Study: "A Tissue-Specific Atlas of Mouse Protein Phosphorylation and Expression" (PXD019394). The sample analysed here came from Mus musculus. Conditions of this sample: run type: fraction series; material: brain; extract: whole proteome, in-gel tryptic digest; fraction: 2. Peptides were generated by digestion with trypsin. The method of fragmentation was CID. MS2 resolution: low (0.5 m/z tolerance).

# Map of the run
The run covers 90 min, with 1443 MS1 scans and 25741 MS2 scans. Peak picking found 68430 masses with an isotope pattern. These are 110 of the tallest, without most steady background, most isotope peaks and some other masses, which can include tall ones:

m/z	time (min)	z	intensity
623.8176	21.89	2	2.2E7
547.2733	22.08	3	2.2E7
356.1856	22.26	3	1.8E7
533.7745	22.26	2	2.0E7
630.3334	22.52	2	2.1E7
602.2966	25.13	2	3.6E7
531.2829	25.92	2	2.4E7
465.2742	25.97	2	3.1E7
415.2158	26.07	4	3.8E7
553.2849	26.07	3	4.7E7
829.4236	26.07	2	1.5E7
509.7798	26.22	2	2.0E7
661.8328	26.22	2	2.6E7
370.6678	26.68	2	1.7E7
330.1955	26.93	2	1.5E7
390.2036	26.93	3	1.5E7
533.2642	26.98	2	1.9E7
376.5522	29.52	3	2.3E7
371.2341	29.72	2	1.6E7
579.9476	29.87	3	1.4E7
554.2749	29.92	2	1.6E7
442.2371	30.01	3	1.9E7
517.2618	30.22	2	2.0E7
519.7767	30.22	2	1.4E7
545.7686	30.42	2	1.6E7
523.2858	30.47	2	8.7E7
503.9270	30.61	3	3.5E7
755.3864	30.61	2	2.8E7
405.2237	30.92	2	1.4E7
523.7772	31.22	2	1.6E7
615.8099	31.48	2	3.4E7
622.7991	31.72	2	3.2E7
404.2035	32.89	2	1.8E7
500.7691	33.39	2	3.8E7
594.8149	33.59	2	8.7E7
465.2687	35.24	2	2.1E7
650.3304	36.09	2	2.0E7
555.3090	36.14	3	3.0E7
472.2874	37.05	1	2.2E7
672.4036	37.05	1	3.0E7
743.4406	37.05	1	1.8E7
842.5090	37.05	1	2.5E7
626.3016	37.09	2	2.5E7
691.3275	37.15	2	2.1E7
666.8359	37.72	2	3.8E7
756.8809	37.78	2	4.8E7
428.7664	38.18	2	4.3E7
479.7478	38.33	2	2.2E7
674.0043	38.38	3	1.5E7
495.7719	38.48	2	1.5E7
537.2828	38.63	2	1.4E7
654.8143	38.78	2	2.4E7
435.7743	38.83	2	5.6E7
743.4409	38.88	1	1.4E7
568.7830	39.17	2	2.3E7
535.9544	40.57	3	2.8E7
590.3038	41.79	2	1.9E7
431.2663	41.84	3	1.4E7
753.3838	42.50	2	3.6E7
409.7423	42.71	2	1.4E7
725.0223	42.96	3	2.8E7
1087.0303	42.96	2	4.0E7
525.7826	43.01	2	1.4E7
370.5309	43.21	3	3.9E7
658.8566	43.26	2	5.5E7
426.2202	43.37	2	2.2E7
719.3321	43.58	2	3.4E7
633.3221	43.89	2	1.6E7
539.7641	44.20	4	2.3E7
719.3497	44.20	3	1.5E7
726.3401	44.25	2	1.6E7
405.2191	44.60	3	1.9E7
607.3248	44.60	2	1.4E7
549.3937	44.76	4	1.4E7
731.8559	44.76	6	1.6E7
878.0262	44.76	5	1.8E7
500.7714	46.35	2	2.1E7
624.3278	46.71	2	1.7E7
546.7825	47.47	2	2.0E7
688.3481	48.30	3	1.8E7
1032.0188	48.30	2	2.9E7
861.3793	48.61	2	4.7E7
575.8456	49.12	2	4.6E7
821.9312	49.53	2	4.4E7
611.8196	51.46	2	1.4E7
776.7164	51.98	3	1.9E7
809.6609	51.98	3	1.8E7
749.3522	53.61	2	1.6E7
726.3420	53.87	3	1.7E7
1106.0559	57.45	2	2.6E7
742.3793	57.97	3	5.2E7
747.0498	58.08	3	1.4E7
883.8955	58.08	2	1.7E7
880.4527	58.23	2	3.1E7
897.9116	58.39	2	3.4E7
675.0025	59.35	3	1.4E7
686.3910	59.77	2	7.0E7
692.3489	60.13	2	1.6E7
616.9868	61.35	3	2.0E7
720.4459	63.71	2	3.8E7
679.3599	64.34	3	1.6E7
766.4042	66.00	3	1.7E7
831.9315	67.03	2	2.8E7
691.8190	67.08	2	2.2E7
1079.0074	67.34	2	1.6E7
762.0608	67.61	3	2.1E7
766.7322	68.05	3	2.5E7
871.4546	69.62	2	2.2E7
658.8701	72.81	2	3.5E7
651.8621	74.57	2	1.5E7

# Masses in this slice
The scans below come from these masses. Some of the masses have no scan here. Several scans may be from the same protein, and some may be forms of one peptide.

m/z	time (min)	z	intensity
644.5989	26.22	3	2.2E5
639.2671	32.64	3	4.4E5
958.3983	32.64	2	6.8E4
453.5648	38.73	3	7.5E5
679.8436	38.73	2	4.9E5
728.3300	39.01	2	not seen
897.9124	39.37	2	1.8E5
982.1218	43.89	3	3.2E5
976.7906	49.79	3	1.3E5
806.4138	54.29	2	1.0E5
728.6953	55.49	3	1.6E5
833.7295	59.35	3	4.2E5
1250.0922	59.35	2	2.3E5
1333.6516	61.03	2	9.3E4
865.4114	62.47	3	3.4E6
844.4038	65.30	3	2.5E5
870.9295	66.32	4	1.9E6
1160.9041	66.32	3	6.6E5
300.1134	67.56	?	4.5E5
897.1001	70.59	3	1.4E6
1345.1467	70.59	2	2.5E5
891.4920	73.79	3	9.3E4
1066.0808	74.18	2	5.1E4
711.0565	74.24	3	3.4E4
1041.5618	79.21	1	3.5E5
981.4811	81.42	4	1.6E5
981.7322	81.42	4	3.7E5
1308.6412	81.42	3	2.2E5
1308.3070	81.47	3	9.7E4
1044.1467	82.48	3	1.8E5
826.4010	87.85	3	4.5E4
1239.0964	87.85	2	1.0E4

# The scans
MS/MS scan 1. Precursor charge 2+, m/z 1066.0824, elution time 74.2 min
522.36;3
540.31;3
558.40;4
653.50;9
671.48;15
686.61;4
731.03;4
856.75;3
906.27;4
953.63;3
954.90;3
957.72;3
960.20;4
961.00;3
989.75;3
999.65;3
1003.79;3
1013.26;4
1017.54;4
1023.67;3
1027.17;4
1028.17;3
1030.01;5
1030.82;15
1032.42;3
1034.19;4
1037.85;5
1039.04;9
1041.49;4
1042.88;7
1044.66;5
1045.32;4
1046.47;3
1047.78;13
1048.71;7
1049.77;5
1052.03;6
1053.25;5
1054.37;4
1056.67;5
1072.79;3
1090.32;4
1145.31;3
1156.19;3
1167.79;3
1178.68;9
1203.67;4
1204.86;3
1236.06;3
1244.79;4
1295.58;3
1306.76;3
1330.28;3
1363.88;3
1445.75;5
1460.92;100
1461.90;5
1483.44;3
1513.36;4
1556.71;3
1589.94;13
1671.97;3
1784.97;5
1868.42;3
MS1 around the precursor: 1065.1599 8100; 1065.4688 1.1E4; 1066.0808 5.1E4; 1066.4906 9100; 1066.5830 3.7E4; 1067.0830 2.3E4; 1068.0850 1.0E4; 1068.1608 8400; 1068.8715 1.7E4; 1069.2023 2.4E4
Leading candidate: VLTDLEPGQEYTVLLIAEK
Confidence: 99%
Source protein: Tenascin (Tnc, Q80YX1)
Interpreted peaks: 653.50 b6-H2O, 671.48 b6, 686.61 y6, 731.03 y13 2+, 953.63 b9, 960.20 y17 2+, 1178.68 y10, 1306.76 y11, 1363.88 y12, 1445.75 b13, 1460.92 y13, 1461.90 y13 13C, 1589.94 y14, 1671.97 b15, 1784.97 b16

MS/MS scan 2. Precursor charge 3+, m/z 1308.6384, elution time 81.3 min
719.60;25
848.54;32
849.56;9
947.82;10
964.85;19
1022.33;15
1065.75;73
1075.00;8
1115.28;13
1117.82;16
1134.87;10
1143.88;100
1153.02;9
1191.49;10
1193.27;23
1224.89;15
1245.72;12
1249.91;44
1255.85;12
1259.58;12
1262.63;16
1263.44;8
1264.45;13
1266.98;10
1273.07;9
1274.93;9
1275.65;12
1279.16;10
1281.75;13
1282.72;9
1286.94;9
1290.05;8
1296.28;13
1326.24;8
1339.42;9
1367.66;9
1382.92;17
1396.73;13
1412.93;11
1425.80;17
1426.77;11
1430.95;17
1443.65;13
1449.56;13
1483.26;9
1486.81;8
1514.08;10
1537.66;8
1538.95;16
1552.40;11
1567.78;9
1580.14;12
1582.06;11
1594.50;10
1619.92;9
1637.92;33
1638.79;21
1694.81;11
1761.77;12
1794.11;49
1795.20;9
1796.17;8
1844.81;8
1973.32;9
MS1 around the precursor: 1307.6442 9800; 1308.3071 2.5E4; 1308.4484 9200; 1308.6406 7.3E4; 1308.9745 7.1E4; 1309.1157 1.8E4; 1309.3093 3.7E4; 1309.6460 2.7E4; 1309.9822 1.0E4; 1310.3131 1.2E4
Leading candidate: ALC[+57.0215]GFTEAAAQAAYLVGVSDPNSQAGQQGLVEPTQFAR selected as M+1
Confidence: 40%
Lower-ranked matches: ALC[+57.0215]GFTEAAAQAAYLVGVSDPN[+0.9840]SQAGQQGLVEPTQFAR, probability 30%; ALC[+57.0215]GFTEAAAQAAYLVGVSDPNSQ[+0.9840]AGQQGLVEPTQFAR, probability 15%
Source protein: Talin-1 (Tln1, P26039)
Interpreted peaks for the leading candidate: 719.60 y6, 848.54 y7, 849.56 y7 13C, 947.82 y8, 964.85 y18 2+, 1022.33 y19 2+, 1065.75 y20 2+, 1115.28 y21 2+, 1117.82 y10, 1134.87 y22-H2O 2+, 1143.88 y22 2+, 1193.27 y23 2+, 1245.72 b13-NH3 or y11, 1249.91 y24 2+, 1262.63 b13, 1263.44 b13 13C, 1266.98 b26-H2O 2+, 1275.65 b26 2+, 1412.93 y13-H2O, 1425.80 b14, 1426.77 b14 13C, 1430.95 y13, 1537.66 y30 2+, 1538.95 b15, 1619.92 b16-H2O, 1761.77 y34 2+, 1794.11 b18, 1795.20 b18 13C

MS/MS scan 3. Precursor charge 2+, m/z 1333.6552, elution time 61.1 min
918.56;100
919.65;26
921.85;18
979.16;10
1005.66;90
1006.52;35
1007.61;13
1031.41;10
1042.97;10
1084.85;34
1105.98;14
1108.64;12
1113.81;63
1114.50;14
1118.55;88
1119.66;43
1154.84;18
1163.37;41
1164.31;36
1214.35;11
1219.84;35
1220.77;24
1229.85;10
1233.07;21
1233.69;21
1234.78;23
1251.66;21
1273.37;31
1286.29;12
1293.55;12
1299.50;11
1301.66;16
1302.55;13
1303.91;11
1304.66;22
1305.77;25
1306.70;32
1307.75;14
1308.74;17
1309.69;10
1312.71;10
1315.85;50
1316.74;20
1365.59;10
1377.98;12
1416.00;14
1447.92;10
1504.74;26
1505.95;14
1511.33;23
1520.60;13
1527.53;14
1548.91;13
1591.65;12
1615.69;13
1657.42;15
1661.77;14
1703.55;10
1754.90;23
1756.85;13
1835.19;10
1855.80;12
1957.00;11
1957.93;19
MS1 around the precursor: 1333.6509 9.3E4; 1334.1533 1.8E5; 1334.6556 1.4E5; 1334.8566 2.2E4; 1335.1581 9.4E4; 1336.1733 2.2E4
Leading candidate: EVIVGPDTTSYSLADLSPSTHYSAR
Confidence: 99%
Source protein: Tenascin (Tnc, Q80YX1)
Interpreted peaks: 918.56 y8, 919.65 y8 13C, 979.16 y18 2+, 1005.66 y9, 1006.52 y9 13C, 1113.81 y21 2+, 1118.55 y10, 1119.66 y10 13C, 1163.37 y22 2+, 1219.84 y23 2+, 1233.69 y11, 1304.66 y12, 1504.74 y14, 1548.91 b15, 1661.77 b16, 1754.90 y16, 1855.80 y17, 1957.00 y18

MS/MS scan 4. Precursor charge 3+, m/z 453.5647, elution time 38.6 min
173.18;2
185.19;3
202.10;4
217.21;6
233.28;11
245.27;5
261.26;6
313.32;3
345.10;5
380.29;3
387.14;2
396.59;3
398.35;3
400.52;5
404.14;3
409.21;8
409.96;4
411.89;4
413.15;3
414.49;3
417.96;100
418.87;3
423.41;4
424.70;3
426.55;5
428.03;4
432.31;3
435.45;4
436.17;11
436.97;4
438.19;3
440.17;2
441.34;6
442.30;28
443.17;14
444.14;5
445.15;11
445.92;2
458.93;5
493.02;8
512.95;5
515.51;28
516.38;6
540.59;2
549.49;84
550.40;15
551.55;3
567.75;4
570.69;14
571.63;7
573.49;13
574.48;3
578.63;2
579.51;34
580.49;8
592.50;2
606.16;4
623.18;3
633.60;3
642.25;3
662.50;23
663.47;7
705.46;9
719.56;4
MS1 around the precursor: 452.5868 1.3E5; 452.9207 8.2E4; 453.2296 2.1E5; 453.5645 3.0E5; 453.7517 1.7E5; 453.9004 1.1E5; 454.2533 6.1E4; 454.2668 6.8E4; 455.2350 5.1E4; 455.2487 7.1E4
Leading candidate: SNQLVEHFTQR
Confidence: 90%
Source protein: Chondroitin sulfate proteoglycan 4 (Cspg4, Q8VHY0)
Interpreted peaks: 202.10 b2, 404.14 y3, 409.21 y6 2+, 515.51 y8 2+, 579.51 y9 2+

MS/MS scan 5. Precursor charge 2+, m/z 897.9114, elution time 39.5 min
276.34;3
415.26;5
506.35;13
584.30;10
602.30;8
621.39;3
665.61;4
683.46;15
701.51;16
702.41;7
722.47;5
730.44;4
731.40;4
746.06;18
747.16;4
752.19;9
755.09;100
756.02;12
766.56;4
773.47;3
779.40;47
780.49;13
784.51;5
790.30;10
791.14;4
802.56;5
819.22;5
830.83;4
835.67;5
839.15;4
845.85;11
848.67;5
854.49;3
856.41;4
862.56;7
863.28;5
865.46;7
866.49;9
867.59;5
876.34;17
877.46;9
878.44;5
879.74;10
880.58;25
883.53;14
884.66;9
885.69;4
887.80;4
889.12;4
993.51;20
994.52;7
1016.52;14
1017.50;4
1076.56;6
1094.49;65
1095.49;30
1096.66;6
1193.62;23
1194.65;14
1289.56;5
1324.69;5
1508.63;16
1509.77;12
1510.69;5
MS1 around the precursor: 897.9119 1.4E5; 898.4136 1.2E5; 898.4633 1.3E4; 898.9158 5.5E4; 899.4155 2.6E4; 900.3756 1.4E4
Leading candidate: TGGAPSMVTVDGTDTETR
Confidence: 99%
Source protein: Tenascin (Tnc, Q80YX1)
Interpreted peaks: 276.34 y2, 506.35 y4, 584.30 b7-H2O, 602.30 b7, 621.39 y5, 683.46 b8-H2O, 701.51 b8, 702.41 b8 13C, 722.47 y6, 746.06 y14-H2O 2+, 755.09 y14 2+, 779.40 y7, 780.49 y7 13C, 784.51 b9-H2O, 790.30 y15 2+, 802.56 b9, 876.34 y8-H2O, 877.46 y8-H2O 13C, 883.53 b10-H2O, 884.66 b10-H2O 13C, 889.12 precursor-H2O 2+, 993.51 y9, 994.52 y9 13C, 1016.52 b11, 1017.50 b11 13C, 1076.56 y10-H2O, 1094.49 y10, 1095.49 y10 13C, 1193.62 y11, 1194.65 y11 13C, 1289.56 b14, 1324.69 y12, 1508.63 y14, 1509.77 y14 13C

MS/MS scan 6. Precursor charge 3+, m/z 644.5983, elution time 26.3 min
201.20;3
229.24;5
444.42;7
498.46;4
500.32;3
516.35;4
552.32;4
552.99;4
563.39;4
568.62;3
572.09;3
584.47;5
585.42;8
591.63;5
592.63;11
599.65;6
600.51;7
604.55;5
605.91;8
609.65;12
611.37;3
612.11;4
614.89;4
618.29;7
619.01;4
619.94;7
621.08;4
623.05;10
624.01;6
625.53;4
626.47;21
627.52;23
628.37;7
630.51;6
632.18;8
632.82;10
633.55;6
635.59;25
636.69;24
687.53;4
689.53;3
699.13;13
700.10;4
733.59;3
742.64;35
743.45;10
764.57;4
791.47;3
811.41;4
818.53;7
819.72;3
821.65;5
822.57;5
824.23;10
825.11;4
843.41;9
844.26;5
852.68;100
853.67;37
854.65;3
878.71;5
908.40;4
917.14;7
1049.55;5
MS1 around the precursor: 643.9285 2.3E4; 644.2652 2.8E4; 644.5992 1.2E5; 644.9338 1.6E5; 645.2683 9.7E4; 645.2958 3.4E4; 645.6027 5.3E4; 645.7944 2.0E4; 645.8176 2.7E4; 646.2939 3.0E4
Leading candidate: VEGYSGTAGDSM[+15.9949]NYHN[+0.9840]GR
Confidence: 75%
Lower-ranked matches: VEGYSGTAGDSM[+15.9949]N[+0.9840]YHNGR, probability 15%
Source protein: Tenascin (Tnc, Q80YX1)
Interpreted peaks for the leading candidate: 201.20 a2, 229.24 b2, 584.47 y10 2+, 619.94 y11 2+, 699.13 y13 2+, 742.64 y14 2+, 824.23 y15 2+, 843.41 y16-H2O 2+, 852.68 y16 2+, 908.40 y7

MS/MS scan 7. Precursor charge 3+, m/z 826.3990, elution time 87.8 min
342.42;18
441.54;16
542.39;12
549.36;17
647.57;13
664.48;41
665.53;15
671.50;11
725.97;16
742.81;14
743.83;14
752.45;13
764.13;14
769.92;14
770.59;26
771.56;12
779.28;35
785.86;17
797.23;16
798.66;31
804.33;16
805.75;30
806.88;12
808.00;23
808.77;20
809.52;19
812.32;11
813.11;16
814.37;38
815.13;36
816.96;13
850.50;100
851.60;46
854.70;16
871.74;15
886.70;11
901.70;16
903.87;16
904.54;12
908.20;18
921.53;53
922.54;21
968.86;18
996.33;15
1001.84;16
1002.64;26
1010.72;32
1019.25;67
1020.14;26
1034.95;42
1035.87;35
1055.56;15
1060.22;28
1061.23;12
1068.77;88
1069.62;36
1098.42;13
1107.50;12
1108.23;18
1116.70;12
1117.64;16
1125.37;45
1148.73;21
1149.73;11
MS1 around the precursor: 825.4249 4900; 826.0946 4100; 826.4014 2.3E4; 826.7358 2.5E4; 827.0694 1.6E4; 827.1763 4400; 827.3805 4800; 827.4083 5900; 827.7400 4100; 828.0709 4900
Leading candidate: DLIVTEVTEETVNLAWDNEMR
Confidence: 99%
Source protein: Tenascin (Tnc, Q80YX1)
Interpreted peaks: 342.42 b3, 441.54 b4, 542.39 b5, 549.36 y4, 664.48 y5, 671.50 b6, 770.59 b7, 771.56 b7 13C, 779.28 b14 2+, 804.33 y13 2+, 805.75 b15-H2O 2+, 814.37 b15 2+, 850.50 y6, 851.60 y6 13C, 854.70 y14 2+, 871.74 b8, 921.53 y7, 922.54 y7 13C, 968.86 y16 2+, 1019.25 y17 2+, 1068.77 y18 2+, 1125.37 y19 2+, 1148.73 y9, 1149.73 y9 13C

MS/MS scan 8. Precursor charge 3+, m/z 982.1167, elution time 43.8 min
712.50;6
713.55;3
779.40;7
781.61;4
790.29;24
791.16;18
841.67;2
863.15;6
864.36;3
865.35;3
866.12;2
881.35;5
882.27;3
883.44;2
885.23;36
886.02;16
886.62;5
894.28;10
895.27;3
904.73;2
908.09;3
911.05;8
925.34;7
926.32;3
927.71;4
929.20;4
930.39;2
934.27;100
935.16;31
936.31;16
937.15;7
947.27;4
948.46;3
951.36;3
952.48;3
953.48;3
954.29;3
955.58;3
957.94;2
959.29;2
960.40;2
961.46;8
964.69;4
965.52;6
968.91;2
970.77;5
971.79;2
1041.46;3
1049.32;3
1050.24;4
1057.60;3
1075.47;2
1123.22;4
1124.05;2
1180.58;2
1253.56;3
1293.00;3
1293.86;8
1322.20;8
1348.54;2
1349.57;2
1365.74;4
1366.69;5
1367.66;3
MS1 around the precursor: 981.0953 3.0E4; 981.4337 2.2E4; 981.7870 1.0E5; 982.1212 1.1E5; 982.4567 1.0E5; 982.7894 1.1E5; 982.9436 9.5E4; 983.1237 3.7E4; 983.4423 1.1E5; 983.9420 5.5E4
Leading candidate: SGASGPENFQ[+0.9840]VGSM[+15.9949]PPAQQQITSGQMHR
Confidence: 35%
Lower-ranked matches: SGASGPEN[+0.9840]FQVGSM[+15.9949]PPAQQQITSGQMHR, probability 15%
Source protein: Talin-1 (Tln1, P26039), if the peptide is right
Interpreted peaks for the leading candidate: 790.29 y14 2+, 934.27 y26 3+, 1075.47 b11

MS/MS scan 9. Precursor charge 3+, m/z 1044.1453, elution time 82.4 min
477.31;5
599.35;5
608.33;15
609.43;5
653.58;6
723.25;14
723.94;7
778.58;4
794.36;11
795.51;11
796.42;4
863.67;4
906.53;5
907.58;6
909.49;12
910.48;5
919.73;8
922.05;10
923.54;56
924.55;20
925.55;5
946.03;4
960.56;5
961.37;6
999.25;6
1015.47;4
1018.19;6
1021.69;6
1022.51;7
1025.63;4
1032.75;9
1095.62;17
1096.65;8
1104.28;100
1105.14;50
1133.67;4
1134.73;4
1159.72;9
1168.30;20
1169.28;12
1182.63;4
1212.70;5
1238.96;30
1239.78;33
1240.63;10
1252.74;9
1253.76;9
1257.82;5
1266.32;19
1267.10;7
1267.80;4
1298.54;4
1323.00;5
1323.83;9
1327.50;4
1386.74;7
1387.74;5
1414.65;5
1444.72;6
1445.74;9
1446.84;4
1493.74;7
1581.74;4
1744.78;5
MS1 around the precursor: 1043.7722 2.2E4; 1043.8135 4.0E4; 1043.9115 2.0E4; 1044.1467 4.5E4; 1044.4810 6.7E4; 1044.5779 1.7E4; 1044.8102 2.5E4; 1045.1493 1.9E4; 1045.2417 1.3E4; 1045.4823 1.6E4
Leading candidate: ELLENPVQPINDMSYFGC[+57.0215]LDSVMENSK selected as M+1
Confidence: 25%
Lower-ranked matches: ELLENPVQPIN[+0.9840]DMSYFGC[+57.0215]LDSVMENSK, probability 25%; ELLEN[+0.9840]PVQPINDMSYFGC[+57.0215]LDSVMENSK, probability 20%; ELLENPVQ[+0.9840]PINDMSYFGC[+57.0215]LDSVMENSK, probability 15%
Source protein: Talin-1 (Tln1, P26039)
Interpreted peaks for the leading candidate: 477.31 y4, 599.35 b5, 608.33 y5, 609.43 y5 13C, 794.36 y7, 863.67 b15-H2O 2+, 906.53 b8-NH3, 909.49 y8, 910.48 y8 13C, 923.54 b8, 924.55 b8 13C, 946.03 b16 2+, 999.25 y17 2+, 1022.51 y9, 1104.28 y19 2+, 1133.67 b10, 1159.72 b20-H2O 2+ or y20-NH3 2+, 1168.30 y20 2+, 1182.63 y10, 1239.78 y11, 1240.63 y11 13C, 1252.74 b22-H2O 2+, 1266.32 y22 2+, 1386.74 y12, 1493.74 b13

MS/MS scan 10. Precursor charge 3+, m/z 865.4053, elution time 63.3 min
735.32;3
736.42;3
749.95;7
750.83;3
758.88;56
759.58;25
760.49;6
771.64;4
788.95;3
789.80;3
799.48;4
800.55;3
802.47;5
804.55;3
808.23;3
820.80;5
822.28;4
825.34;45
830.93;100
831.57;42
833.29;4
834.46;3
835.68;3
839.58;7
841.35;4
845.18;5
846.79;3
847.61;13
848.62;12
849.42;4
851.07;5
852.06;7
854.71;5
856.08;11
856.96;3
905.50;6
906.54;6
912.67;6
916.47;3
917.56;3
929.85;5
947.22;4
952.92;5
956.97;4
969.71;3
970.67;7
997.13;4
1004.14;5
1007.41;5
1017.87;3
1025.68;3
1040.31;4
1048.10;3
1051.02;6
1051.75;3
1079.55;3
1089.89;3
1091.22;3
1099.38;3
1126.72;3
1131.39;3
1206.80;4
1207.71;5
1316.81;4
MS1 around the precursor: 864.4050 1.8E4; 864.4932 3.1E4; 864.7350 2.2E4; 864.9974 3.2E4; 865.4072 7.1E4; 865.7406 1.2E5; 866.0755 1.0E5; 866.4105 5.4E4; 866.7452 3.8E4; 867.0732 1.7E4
Leading candidate: no peptide assigned

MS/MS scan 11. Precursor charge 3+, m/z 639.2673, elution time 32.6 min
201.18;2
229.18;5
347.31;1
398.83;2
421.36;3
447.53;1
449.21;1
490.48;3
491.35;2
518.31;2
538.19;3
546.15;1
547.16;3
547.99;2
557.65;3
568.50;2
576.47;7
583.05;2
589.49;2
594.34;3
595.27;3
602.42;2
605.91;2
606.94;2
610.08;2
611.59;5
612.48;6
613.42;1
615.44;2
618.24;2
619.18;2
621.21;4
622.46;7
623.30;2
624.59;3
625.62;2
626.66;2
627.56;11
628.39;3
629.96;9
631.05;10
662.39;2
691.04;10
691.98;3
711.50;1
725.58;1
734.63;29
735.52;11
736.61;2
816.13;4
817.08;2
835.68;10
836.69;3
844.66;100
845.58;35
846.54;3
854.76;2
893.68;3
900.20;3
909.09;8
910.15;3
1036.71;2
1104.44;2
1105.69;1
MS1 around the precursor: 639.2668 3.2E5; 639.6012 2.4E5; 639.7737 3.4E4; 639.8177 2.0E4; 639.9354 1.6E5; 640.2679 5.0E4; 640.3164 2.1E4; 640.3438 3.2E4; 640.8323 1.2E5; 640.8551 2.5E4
Leading candidate: VEGYSGTAGDSMNYHN[+0.9840]GR
Confidence: 85%
Lower-ranked matches: VEGYSGTAGDSMN[+0.9840]YHNGR, probability 5%
Source protein: Tenascin (Tnc, Q80YX1)
Interpreted peaks for the leading candidate: 201.18 a2, 229.18 b2, 576.47 y10 2+, 662.39 y12 2+, 691.04 y13 2+, 734.63 y14 2+, 816.13 y15 2+, 835.68 y16-H2O 2+ or y16-NH3 2+, 844.66 y16 2+, 909.09 y17 2+

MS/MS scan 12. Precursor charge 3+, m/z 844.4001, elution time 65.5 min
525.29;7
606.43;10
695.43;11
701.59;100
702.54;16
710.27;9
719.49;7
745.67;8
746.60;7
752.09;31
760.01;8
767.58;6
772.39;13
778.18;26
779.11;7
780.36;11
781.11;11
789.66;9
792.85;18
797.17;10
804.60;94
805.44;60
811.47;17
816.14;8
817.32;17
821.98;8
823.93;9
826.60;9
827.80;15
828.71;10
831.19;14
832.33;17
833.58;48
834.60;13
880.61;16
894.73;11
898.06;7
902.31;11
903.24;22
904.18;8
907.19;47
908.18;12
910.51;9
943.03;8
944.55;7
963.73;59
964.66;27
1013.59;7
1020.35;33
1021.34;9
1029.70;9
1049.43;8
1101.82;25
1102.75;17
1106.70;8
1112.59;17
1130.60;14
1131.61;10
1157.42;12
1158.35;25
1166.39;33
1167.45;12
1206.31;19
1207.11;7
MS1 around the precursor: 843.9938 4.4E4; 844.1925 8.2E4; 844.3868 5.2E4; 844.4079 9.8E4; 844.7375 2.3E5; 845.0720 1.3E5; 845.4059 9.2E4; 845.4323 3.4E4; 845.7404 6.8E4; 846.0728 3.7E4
Leading candidate: VTEYLIM[+15.9949]YTPTHADGLEMQFR
Confidence: 99%
Source protein: Tenascin (Tnc, Q80YX1)
Interpreted peaks: 606.43 b5, 701.59 y12 2+, 710.27 y5, 719.49 b6, 752.09 y13 2+, 760.01 b13-H2O 2+, 826.60 b14 2+, 833.58 y14 2+, 880.61 y7, 898.06 y15-H2O 2+, 907.19 y15 2+, 963.73 y16 2+, 1020.35 y17 2+, 1049.43 y9-NH3, 1101.82 y18 2+, 1112.59 b9-H2O, 1130.60 b9, 1131.61 b9 13C, 1166.39 y19 2+

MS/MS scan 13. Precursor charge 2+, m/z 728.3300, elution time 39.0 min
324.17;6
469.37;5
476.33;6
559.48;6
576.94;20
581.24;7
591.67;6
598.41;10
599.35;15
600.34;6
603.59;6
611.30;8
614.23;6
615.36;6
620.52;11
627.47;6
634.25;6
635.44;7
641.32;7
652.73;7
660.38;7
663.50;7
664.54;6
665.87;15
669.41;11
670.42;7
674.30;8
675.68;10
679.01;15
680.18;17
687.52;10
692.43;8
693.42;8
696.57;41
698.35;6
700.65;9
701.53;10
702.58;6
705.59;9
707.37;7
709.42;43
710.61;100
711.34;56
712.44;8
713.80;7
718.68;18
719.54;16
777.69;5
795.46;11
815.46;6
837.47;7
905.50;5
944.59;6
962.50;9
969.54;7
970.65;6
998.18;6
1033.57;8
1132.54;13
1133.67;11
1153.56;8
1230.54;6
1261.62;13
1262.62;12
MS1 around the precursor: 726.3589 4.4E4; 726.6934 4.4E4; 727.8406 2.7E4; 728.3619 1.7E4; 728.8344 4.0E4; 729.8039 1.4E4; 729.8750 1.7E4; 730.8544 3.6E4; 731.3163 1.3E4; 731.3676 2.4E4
Leading candidate: GHEYSIQFAEM[+15.9949]K
Confidence: 90%
Source protein: Tenascin (Tnc, Q80YX1)
Interpreted peaks: 324.17 b3, 469.37 b4-H2O, 641.32 y5, 669.41 b6-H2O, 687.52 b6, 815.46 b7, 944.59 b8-H2O, 962.50 b8, 969.54 y8, 970.65 y8 13C, 1033.57 b9, 1132.54 y9, 1261.62 y10, 1262.62 y10 13C

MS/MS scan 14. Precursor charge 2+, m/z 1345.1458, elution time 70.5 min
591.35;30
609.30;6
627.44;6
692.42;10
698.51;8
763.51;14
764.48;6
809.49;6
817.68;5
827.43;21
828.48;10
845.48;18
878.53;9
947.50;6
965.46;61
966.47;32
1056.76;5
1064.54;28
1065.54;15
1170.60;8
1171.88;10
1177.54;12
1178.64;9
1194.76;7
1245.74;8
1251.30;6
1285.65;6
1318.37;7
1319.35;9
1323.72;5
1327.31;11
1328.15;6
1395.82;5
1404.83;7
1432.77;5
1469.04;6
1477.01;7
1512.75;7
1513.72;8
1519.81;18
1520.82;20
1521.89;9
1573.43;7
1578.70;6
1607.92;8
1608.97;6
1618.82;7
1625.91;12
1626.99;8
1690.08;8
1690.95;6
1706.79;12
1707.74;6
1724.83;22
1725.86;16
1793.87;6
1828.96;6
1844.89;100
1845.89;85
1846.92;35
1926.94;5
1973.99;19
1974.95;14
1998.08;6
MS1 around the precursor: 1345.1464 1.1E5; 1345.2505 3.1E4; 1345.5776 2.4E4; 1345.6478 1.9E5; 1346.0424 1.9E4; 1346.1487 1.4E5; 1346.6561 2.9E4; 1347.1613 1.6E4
Leading candidate: AETITEAEPEVDNLLVSDATPDGFR
Confidence: 99%
Source protein: Tenascin (Tnc, Q80YX1)
Interpreted peaks: 591.35 y5, 627.44 b6-H2O, 692.42 y6, 698.51 b7-H2O, 763.51 y7, 764.48 y7 13C, 827.43 b8-H2O, 828.48 b8-H2O 13C, 845.48 b8, 878.53 y8, 947.50 y9-H2O, 965.46 y9, 966.47 y9 13C, 1064.54 y10, 1065.54 y10 13C, 1170.60 b11, 1177.54 y11, 1178.64 y11 13C, 1194.76 y22 2+, 1285.65 b12, 1404.83 y13, 1512.75 b14, 1513.72 b14 13C, 1519.81 y14, 1520.82 y14 13C, 1607.92 b15-H2O, 1608.97 b15-H2O 13C, 1618.82 y15, 1625.91 b15, 1626.99 b15 13C, 1706.79 b16-H2O, 1707.74 b16-H2O 13C, 1724.83 b16, 1725.86 b16 13C, 1793.87 b17-H2O, 1844.89 y17, 1845.89 y17 13C, 1926.94 b18, 1973.99 y18, 1974.95 y18 13C, 1998.08 b19

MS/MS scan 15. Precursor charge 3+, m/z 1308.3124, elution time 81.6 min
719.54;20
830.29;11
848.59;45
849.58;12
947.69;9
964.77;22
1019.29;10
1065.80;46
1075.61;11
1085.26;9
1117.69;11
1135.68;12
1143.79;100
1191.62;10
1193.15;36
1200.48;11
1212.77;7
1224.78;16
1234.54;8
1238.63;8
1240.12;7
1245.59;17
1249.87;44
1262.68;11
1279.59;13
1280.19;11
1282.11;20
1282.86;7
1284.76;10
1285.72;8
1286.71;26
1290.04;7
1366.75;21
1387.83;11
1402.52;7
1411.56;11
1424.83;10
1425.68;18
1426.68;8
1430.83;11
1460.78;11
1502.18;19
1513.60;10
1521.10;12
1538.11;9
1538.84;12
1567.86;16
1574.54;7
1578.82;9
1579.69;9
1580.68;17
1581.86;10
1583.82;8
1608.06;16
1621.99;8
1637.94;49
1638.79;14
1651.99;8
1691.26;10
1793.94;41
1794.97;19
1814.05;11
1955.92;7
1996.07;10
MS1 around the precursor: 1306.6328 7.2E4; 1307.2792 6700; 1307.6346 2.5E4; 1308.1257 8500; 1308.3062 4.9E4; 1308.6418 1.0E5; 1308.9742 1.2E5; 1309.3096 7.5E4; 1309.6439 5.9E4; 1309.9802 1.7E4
Leading candidate: ALC[+57.0215]GFTEAAAQAAYLVGVSDPNSQAGQQGLVEPTQFAR
Confidence: 90%
Source protein: Talin-1 (Tln1, P26039)
Interpreted peaks: 719.54 y6, 848.59 y7, 849.58 y7 13C, 947.69 y8, 964.77 y18 2+, 1065.80 y20 2+, 1117.69 y10, 1143.79 y22 2+, 1191.62 b12, 1193.15 y23 2+, 1245.59 y11 or b13-NH3, 1249.87 y24 2+, 1262.68 b13, 1366.75 y26 2+, 1402.52 y27 2+, 1425.68 b14, 1426.68 b14 13C, 1430.83 y13, 1502.18 y29 2+ or y14, 1538.84 b15, 1637.94 b16, 1638.79 b16 13C, 1793.94 b18, 1794.97 b18 13C, 1814.05 y17-NH3, 1996.07 b20

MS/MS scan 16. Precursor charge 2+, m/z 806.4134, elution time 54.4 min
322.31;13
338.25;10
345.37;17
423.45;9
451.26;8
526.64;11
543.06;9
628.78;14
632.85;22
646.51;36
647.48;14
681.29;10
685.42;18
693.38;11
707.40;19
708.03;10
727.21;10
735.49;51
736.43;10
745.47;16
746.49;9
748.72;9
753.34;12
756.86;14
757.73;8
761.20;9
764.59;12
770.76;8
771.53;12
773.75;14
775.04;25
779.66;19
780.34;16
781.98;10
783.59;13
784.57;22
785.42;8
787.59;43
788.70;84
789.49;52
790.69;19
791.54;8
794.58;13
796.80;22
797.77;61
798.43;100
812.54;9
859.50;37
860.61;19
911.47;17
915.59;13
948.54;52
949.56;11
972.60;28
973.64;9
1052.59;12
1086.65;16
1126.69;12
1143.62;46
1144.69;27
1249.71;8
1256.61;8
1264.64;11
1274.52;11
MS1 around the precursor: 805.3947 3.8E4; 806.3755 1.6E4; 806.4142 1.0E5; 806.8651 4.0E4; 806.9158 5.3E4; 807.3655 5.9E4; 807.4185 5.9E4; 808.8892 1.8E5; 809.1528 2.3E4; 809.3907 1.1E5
Leading candidate: EPEIGNLNVSDVTPK
Confidence: 99%
Source protein: Tenascin (Tnc, Q80YX1)
Interpreted peaks: 338.25 b3-H2O, 345.37 y3, 451.26 b4-H2O, 646.51 y6, 647.48 y6 13C, 693.38 y13 2+, 735.49 b7-H2O, 745.47 y7, 746.49 y7 13C, 753.34 b7, 797.77 precursor-H2O 2+, 859.50 y8, 860.61 y8 13C, 948.54 b9-H2O, 972.60 y9, 973.64 y9 13C, 1086.65 y10, 1143.62 y11, 1144.69 y11 13C, 1249.71 b12-H2O, 1256.61 y12

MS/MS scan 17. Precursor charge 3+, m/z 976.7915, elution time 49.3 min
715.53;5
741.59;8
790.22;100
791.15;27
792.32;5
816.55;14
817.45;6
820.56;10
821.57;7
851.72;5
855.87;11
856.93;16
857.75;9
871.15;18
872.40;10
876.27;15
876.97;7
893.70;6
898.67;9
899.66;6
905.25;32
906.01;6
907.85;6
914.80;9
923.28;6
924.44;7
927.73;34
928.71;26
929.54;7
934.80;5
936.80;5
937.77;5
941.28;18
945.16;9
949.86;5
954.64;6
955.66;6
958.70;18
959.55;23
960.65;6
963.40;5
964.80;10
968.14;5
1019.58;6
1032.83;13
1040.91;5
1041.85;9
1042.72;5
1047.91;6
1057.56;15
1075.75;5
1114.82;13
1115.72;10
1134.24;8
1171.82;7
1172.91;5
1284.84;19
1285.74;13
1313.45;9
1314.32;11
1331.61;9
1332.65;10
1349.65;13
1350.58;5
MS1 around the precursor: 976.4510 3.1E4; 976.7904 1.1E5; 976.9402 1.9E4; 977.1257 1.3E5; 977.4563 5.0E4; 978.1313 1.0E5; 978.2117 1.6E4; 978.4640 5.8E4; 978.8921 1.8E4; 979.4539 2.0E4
Leading candidate: SGASGPENFQVGSMPPAQQQITSGQMHR selected as M+1
Confidence: 65%
Lower-ranked matches: SGASGPENFQVGSMPPAQ[+0.9840]QQITSGQMHR, probability 10%; SGASGPENFQVGSMPPAQQ[+0.9840]QITSGQMHR, probability 5%
Source protein: Talin-1 (Tln1, P26039)
Interpreted peaks for the leading candidate: 790.22 y14 2+, 816.55 y7, 817.45 y7 13C, 855.87 y15 2+, 856.93 y23 3+, 905.25 y25 3+, 927.73 y17 2+, 1057.56 y9, 1114.82 y20 2+, 1171.82 y21 2+, 1284.84 y23 2+, 1313.45 y24 2+ or y11, 1331.61 b14-H2O, 1349.65 b14, 1350.58 b14 13C

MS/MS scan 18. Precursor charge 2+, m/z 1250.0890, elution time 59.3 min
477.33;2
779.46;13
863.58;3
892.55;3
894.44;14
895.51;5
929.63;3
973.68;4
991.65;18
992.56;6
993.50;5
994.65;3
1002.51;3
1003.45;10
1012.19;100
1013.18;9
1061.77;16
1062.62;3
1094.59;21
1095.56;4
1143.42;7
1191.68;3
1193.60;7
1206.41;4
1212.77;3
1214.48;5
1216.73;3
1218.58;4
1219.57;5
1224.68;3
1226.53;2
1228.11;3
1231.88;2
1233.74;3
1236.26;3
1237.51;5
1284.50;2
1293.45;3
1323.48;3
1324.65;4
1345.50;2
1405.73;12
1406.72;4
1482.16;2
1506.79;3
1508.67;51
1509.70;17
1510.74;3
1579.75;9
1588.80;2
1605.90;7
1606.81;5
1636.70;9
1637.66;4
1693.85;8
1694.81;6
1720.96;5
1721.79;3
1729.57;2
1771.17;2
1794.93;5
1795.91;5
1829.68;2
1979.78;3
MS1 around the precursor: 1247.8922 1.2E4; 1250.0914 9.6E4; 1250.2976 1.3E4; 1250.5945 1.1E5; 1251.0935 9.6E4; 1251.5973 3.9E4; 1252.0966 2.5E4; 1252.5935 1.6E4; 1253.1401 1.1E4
Against scan 5, this peptide measures about 704.36 Da heavier. The peaks in common include scan 5's y7, y9, y10, y11, y12 and y14. Moved by the same mass: that scan's b8 to 1405.73 (b14 here), b9 to 1506.79 (b15 here), b11 to 1720.96 (b17 here).
Leading candidate: ITYVPMTGGAPSMVTVDGTDTETR
Confidence: 99%
Source protein: Tenascin (Tnc, Q80YX1)
Interpreted peaks: 477.33 b4, 779.46 y7, 863.58 b8, 892.55 a9, 894.44 y8, 895.51 y8 13C, 973.68 b10-H2O, 991.65 b10, 992.56 b10 13C, 993.50 y9, 994.65 y9 13C, 1003.45 y20-H2O 2+ or y20-NH3 2+, 1012.19 y20 2+, 1061.77 y21 2+, 1094.59 y10, 1095.56 y10 13C, 1193.60 y11, 1324.65 y12, 1405.73 b14, 1406.72 b14 13C, 1506.79 b15, 1508.67 y14, 1509.70 y14 13C, 1579.75 y15, 1588.80 b16-NH3, 1605.90 b16, 1606.81 b16 13C, 1636.70 y16, 1637.66 y16 13C, 1693.85 y17, 1694.81 y17 13C, 1720.96 b17, 1721.79 b17 13C, 1794.93 y18, 1795.91 y18 13C

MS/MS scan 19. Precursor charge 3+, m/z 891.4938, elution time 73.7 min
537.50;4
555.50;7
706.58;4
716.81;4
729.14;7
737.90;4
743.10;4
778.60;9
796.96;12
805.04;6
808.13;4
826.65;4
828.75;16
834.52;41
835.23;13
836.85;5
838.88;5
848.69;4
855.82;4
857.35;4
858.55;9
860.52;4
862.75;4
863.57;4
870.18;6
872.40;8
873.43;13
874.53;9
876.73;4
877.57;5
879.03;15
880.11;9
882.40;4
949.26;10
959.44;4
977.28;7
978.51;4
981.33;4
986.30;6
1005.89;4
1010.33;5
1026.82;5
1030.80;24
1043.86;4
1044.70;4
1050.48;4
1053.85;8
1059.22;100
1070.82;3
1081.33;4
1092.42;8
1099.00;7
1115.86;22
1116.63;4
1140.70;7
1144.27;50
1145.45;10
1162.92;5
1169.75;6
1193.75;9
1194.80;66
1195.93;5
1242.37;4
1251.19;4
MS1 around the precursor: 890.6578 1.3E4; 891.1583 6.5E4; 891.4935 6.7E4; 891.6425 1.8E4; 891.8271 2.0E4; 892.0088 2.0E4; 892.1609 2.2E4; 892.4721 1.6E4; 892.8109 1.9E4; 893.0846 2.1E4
Leading candidate: GLITGIGYEVLVSGFTQGHQTKPLR selected as M+1
Confidence: 90%
Source protein: Tenascin (Tnc, Q80YX1)
Interpreted peaks: 778.60 y14 2+, 796.96 y22 3+, 834.52 y23 3+, 835.23 y15 2+, 872.40 y24 3+, 949.26 y17 2+, 1030.80 y18 2+, 1059.22 y19 2+, 1115.86 y20 2+, 1144.27 y21 2+ or b22 2+, 1194.80 y22 2+, 1251.19 y23 2+

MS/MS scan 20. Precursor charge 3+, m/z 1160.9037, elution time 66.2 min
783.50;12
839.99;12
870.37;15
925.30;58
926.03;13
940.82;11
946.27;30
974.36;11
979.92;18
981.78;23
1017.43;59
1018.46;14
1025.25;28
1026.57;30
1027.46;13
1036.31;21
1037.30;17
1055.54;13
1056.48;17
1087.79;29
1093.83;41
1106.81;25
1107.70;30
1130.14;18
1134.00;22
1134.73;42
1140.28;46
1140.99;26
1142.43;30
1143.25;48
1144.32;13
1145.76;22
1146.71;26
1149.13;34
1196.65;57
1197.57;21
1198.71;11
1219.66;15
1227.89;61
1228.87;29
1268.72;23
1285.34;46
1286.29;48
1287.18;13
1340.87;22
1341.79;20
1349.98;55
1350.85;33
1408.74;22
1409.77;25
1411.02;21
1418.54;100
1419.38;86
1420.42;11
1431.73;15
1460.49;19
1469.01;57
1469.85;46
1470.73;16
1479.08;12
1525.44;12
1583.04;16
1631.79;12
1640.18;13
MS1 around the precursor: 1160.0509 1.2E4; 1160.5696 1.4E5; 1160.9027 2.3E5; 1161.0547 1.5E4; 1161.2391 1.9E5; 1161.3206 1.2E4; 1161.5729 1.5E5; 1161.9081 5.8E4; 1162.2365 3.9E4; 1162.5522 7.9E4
Leading candidate: TTIDLTHEDNQYSIGNLRPDTEYEVSLISR selected as M+1
Confidence: 55%
Lower-ranked matches: TTIDLTHEDNQYSIGN[+0.9840]LRPDTEYEVSLISR, probability 15%
Source protein: Tenascin (Tnc, Q80YX1), if the peptide is right
Interpreted peaks for the leading candidate: 925.30 y16 2+, 981.78 y17 2+, 1017.43 y26 3+, 1025.25 y18 2+, 1026.57 b9, 1027.46 b9 13C, 1106.81 y19 2+, 1196.65 y10, 1197.57 y10 13C, 1227.89 y21 2+, 1268.72 b11, 1285.34 y22 2+, 1349.98 y23 2+, 1408.74 y12, 1418.54 y24 2+, 1431.73 b12, 1469.01 y25 2+, 1525.44 y26 2+, 1583.04 y27 2+, 1631.79 b14

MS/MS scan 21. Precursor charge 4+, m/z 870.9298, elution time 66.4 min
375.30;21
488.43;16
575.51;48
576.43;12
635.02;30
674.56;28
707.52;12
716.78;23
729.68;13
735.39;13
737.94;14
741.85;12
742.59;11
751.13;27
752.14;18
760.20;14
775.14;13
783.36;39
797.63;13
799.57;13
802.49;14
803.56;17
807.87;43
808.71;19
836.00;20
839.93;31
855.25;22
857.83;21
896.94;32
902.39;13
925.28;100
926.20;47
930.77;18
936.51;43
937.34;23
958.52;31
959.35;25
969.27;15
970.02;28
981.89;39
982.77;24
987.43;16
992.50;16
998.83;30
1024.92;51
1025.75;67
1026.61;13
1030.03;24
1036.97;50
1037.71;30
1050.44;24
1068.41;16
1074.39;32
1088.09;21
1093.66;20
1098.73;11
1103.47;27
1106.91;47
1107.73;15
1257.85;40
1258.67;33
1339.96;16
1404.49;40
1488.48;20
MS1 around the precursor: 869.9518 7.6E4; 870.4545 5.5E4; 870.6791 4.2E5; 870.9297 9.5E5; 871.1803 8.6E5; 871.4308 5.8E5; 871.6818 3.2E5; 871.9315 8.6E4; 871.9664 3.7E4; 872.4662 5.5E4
Leading candidate: TTIDLTHEDNQYSIGN[+0.9840]LRPDTEYEVSLISR
Confidence: 60%
Lower-ranked matches: TTIDLTHEDN[+0.9840]QYSIGNLRPDTEYEVSLISR, probability 15%; TTIDLTHEDNQ[+0.9840]YSIGNLRPDTEYEVSLISR, probability 5%
Source protein: Tenascin (Tnc, Q80YX1), if the peptide is right
Interpreted peaks for the leading candidate: 375.30 y3, 488.43 y4, 575.51 y5, 576.43 y5 13C, 635.02 b11 2+, 674.56 y6, 803.56 y7, 836.00 b15-H2O 2+, 896.94 y15 2+, 902.39 b16 2+, 925.28 y16 2+, 936.51 b24 3+, 981.89 y17 2+, 998.83 b26 3+, 1025.75 y18 2+, 1036.97 b18 2+, 1093.66 y28 3+, 1106.91 y19 2+, 1257.85 b22 2+, 1339.96 b23 2+, 1404.49 b24 2+

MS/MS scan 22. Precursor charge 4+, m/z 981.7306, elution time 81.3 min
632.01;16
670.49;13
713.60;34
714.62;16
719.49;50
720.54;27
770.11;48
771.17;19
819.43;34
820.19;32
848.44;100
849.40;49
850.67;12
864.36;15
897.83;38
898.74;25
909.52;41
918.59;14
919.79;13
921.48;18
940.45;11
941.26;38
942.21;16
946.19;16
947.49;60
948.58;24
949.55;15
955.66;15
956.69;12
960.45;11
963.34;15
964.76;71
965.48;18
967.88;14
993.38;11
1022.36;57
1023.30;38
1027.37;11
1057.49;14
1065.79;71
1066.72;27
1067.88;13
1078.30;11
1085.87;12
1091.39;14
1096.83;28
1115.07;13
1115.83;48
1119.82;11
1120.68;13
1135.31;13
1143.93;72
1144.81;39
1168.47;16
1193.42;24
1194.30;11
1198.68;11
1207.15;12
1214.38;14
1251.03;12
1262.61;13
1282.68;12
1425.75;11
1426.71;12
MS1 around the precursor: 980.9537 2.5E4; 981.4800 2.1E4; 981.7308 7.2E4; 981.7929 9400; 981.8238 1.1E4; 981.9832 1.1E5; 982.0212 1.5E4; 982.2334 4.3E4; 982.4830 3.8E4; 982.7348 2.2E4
Leading candidate: ALC[+57.0215]GFTEAAAQAAYLVGVSDPNSQAGQQGLVEPTQFAR selected as M+1
Confidence: 35%
Lower-ranked matches: ALC[+57.0215]GFTEAAAQAAYLVGVSDPN[+0.9840]SQAGQQGLVEPTQFAR, probability 20%; ALC[+57.0215]GFTEAAAQAAYLVGVSDPNSQAGQ[+0.9840]QGLVEPTQFAR, probability 10%; ALC[+57.0215]GFTEAAAQAAYLVGVSDPNSQAGQQ[+0.9840]GLVEPTQFAR, probability 10%
Source protein: Talin-1 (Tln1, P26039), if the peptide is right
Interpreted peaks for the leading candidate: 719.49 y6, 720.54 y6 13C, 848.44 y7, 849.40 y7 13C, 921.48 b9, 941.26 b19 2+, 947.49 y8, 948.58 y8 13C, 964.76 y18 2+, 1022.36 y19 2+, 1065.79 y20 2+, 1115.07 y21 2+, 1120.68 b11, 1143.93 y22 2+, 1193.42 y23 2+, 1262.61 b13, 1425.75 b14, 1426.71 b14 13C

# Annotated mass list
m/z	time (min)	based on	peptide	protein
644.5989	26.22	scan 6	VEGYSGTAGDSM[+15.9949]NYHN[+0.9840]GR (site uncertain)	Tnc
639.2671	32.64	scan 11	VEGYSGTAGDSMNYHN[+0.9840]GR (site uncertain)	Tnc
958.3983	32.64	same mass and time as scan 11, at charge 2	VEGYSGTAGDSMNYHN[+0.9840]GR (site uncertain)	Tnc
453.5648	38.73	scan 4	SNQLVEHFTQR	Cspg4
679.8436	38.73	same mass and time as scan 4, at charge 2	SNQLVEHFTQR	Cspg4
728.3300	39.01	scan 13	GHEYSIQFAEM[+15.9949]K	Tnc
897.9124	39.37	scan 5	TGGAPSMVTVDGTDTETR	Tnc
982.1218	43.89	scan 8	SGASGPENFQ[+0.9840]VGSM[+15.9949]PPAQQQITSGQMHR (only a guess)	Tln1, if the peptide is right
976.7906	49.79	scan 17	SGASGPENFQVGSMPPAQQQITSGQMHR selected as M+1 (modification uncertain)	Tln1
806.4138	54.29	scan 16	EPEIGNLNVSDVTPK	Tnc
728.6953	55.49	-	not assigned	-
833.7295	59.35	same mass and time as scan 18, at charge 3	ITYVPMTGGAPSMVTVDGTDTETR	Tnc
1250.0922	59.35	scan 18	ITYVPMTGGAPSMVTVDGTDTETR	Tnc
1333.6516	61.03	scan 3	EVIVGPDTTSYSLADLSPSTHYSAR	Tnc
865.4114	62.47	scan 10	not assigned	-
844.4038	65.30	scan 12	VTEYLIM[+15.9949]YTPTHADGLEMQFR	Tnc
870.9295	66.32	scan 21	TTIDLTHEDNQYSIGN[+0.9840]LRPDTEYEVSLISR (uncertain)	Tnc, if the peptide is right
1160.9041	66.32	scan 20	TTIDLTHEDNQYSIGNLRPDTEYEVSLISR selected as M+1 (uncertain)	Tnc, if the peptide is right
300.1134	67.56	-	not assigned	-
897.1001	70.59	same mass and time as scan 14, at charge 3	AETITEAEPEVDNLLVSDATPDGFR	Tnc
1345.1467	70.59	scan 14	AETITEAEPEVDNLLVSDATPDGFR	Tnc
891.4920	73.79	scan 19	GLITGIGYEVLVSGFTQGHQTKPLR selected as M+1	Tnc
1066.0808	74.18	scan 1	VLTDLEPGQEYTVLLIAEK	Tnc
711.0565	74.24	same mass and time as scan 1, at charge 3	VLTDLEPGQEYTVLLIAEK	Tnc
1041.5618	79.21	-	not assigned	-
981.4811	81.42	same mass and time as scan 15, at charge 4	ALC[+57.0215]GFTEAAAQAAYLVGVSDPNSQAGQQGLVEPTQFAR	Tln1
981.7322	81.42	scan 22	ALC[+57.0215]GFTEAAAQAAYLVGVSDPNSQAGQQGLVEPTQFAR selected as M+1 (only a guess)	Tln1, if the peptide is right
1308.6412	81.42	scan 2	ALC[+57.0215]GFTEAAAQAAYLVGVSDPNSQAGQQGLVEPTQFAR selected as M+1 (modification uncertain)	Tln1
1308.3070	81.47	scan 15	ALC[+57.0215]GFTEAAAQAAYLVGVSDPNSQAGQQGLVEPTQFAR	Tln1
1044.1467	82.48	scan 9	ELLENPVQPINDMSYFGC[+57.0215]LDSVMENSK selected as M+1 (modification uncertain)	Tln1
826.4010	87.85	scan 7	DLIVTEVTEETVNLAWDNEMR	Tnc
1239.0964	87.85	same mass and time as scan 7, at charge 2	DLIVTEVTEETVNLAWDNEMR	Tnc

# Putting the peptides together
- Scans 1, 3, 5, 6, 7, 11, 12, 13, 14, 16, 18 and 19: 11 peptides of Tenascin (Tnc, Q80YX1). These scans cover residues 628-669, 1039-1057, 1347-1361, 1497-1546, 1651-1674, 1839-1863, 2012-2029 and 2083-2094 of its 2110 residues. Scans 20 and 21 may belong here too.
- Scans 2, 9, 15 and 17: 3 peptides of Talin-1 (Tln1, P26039). These scans cover residues 455-482, 1375-1401 and 1432-1469 of its 2541 residues. Scans 8 and 22 may belong here too.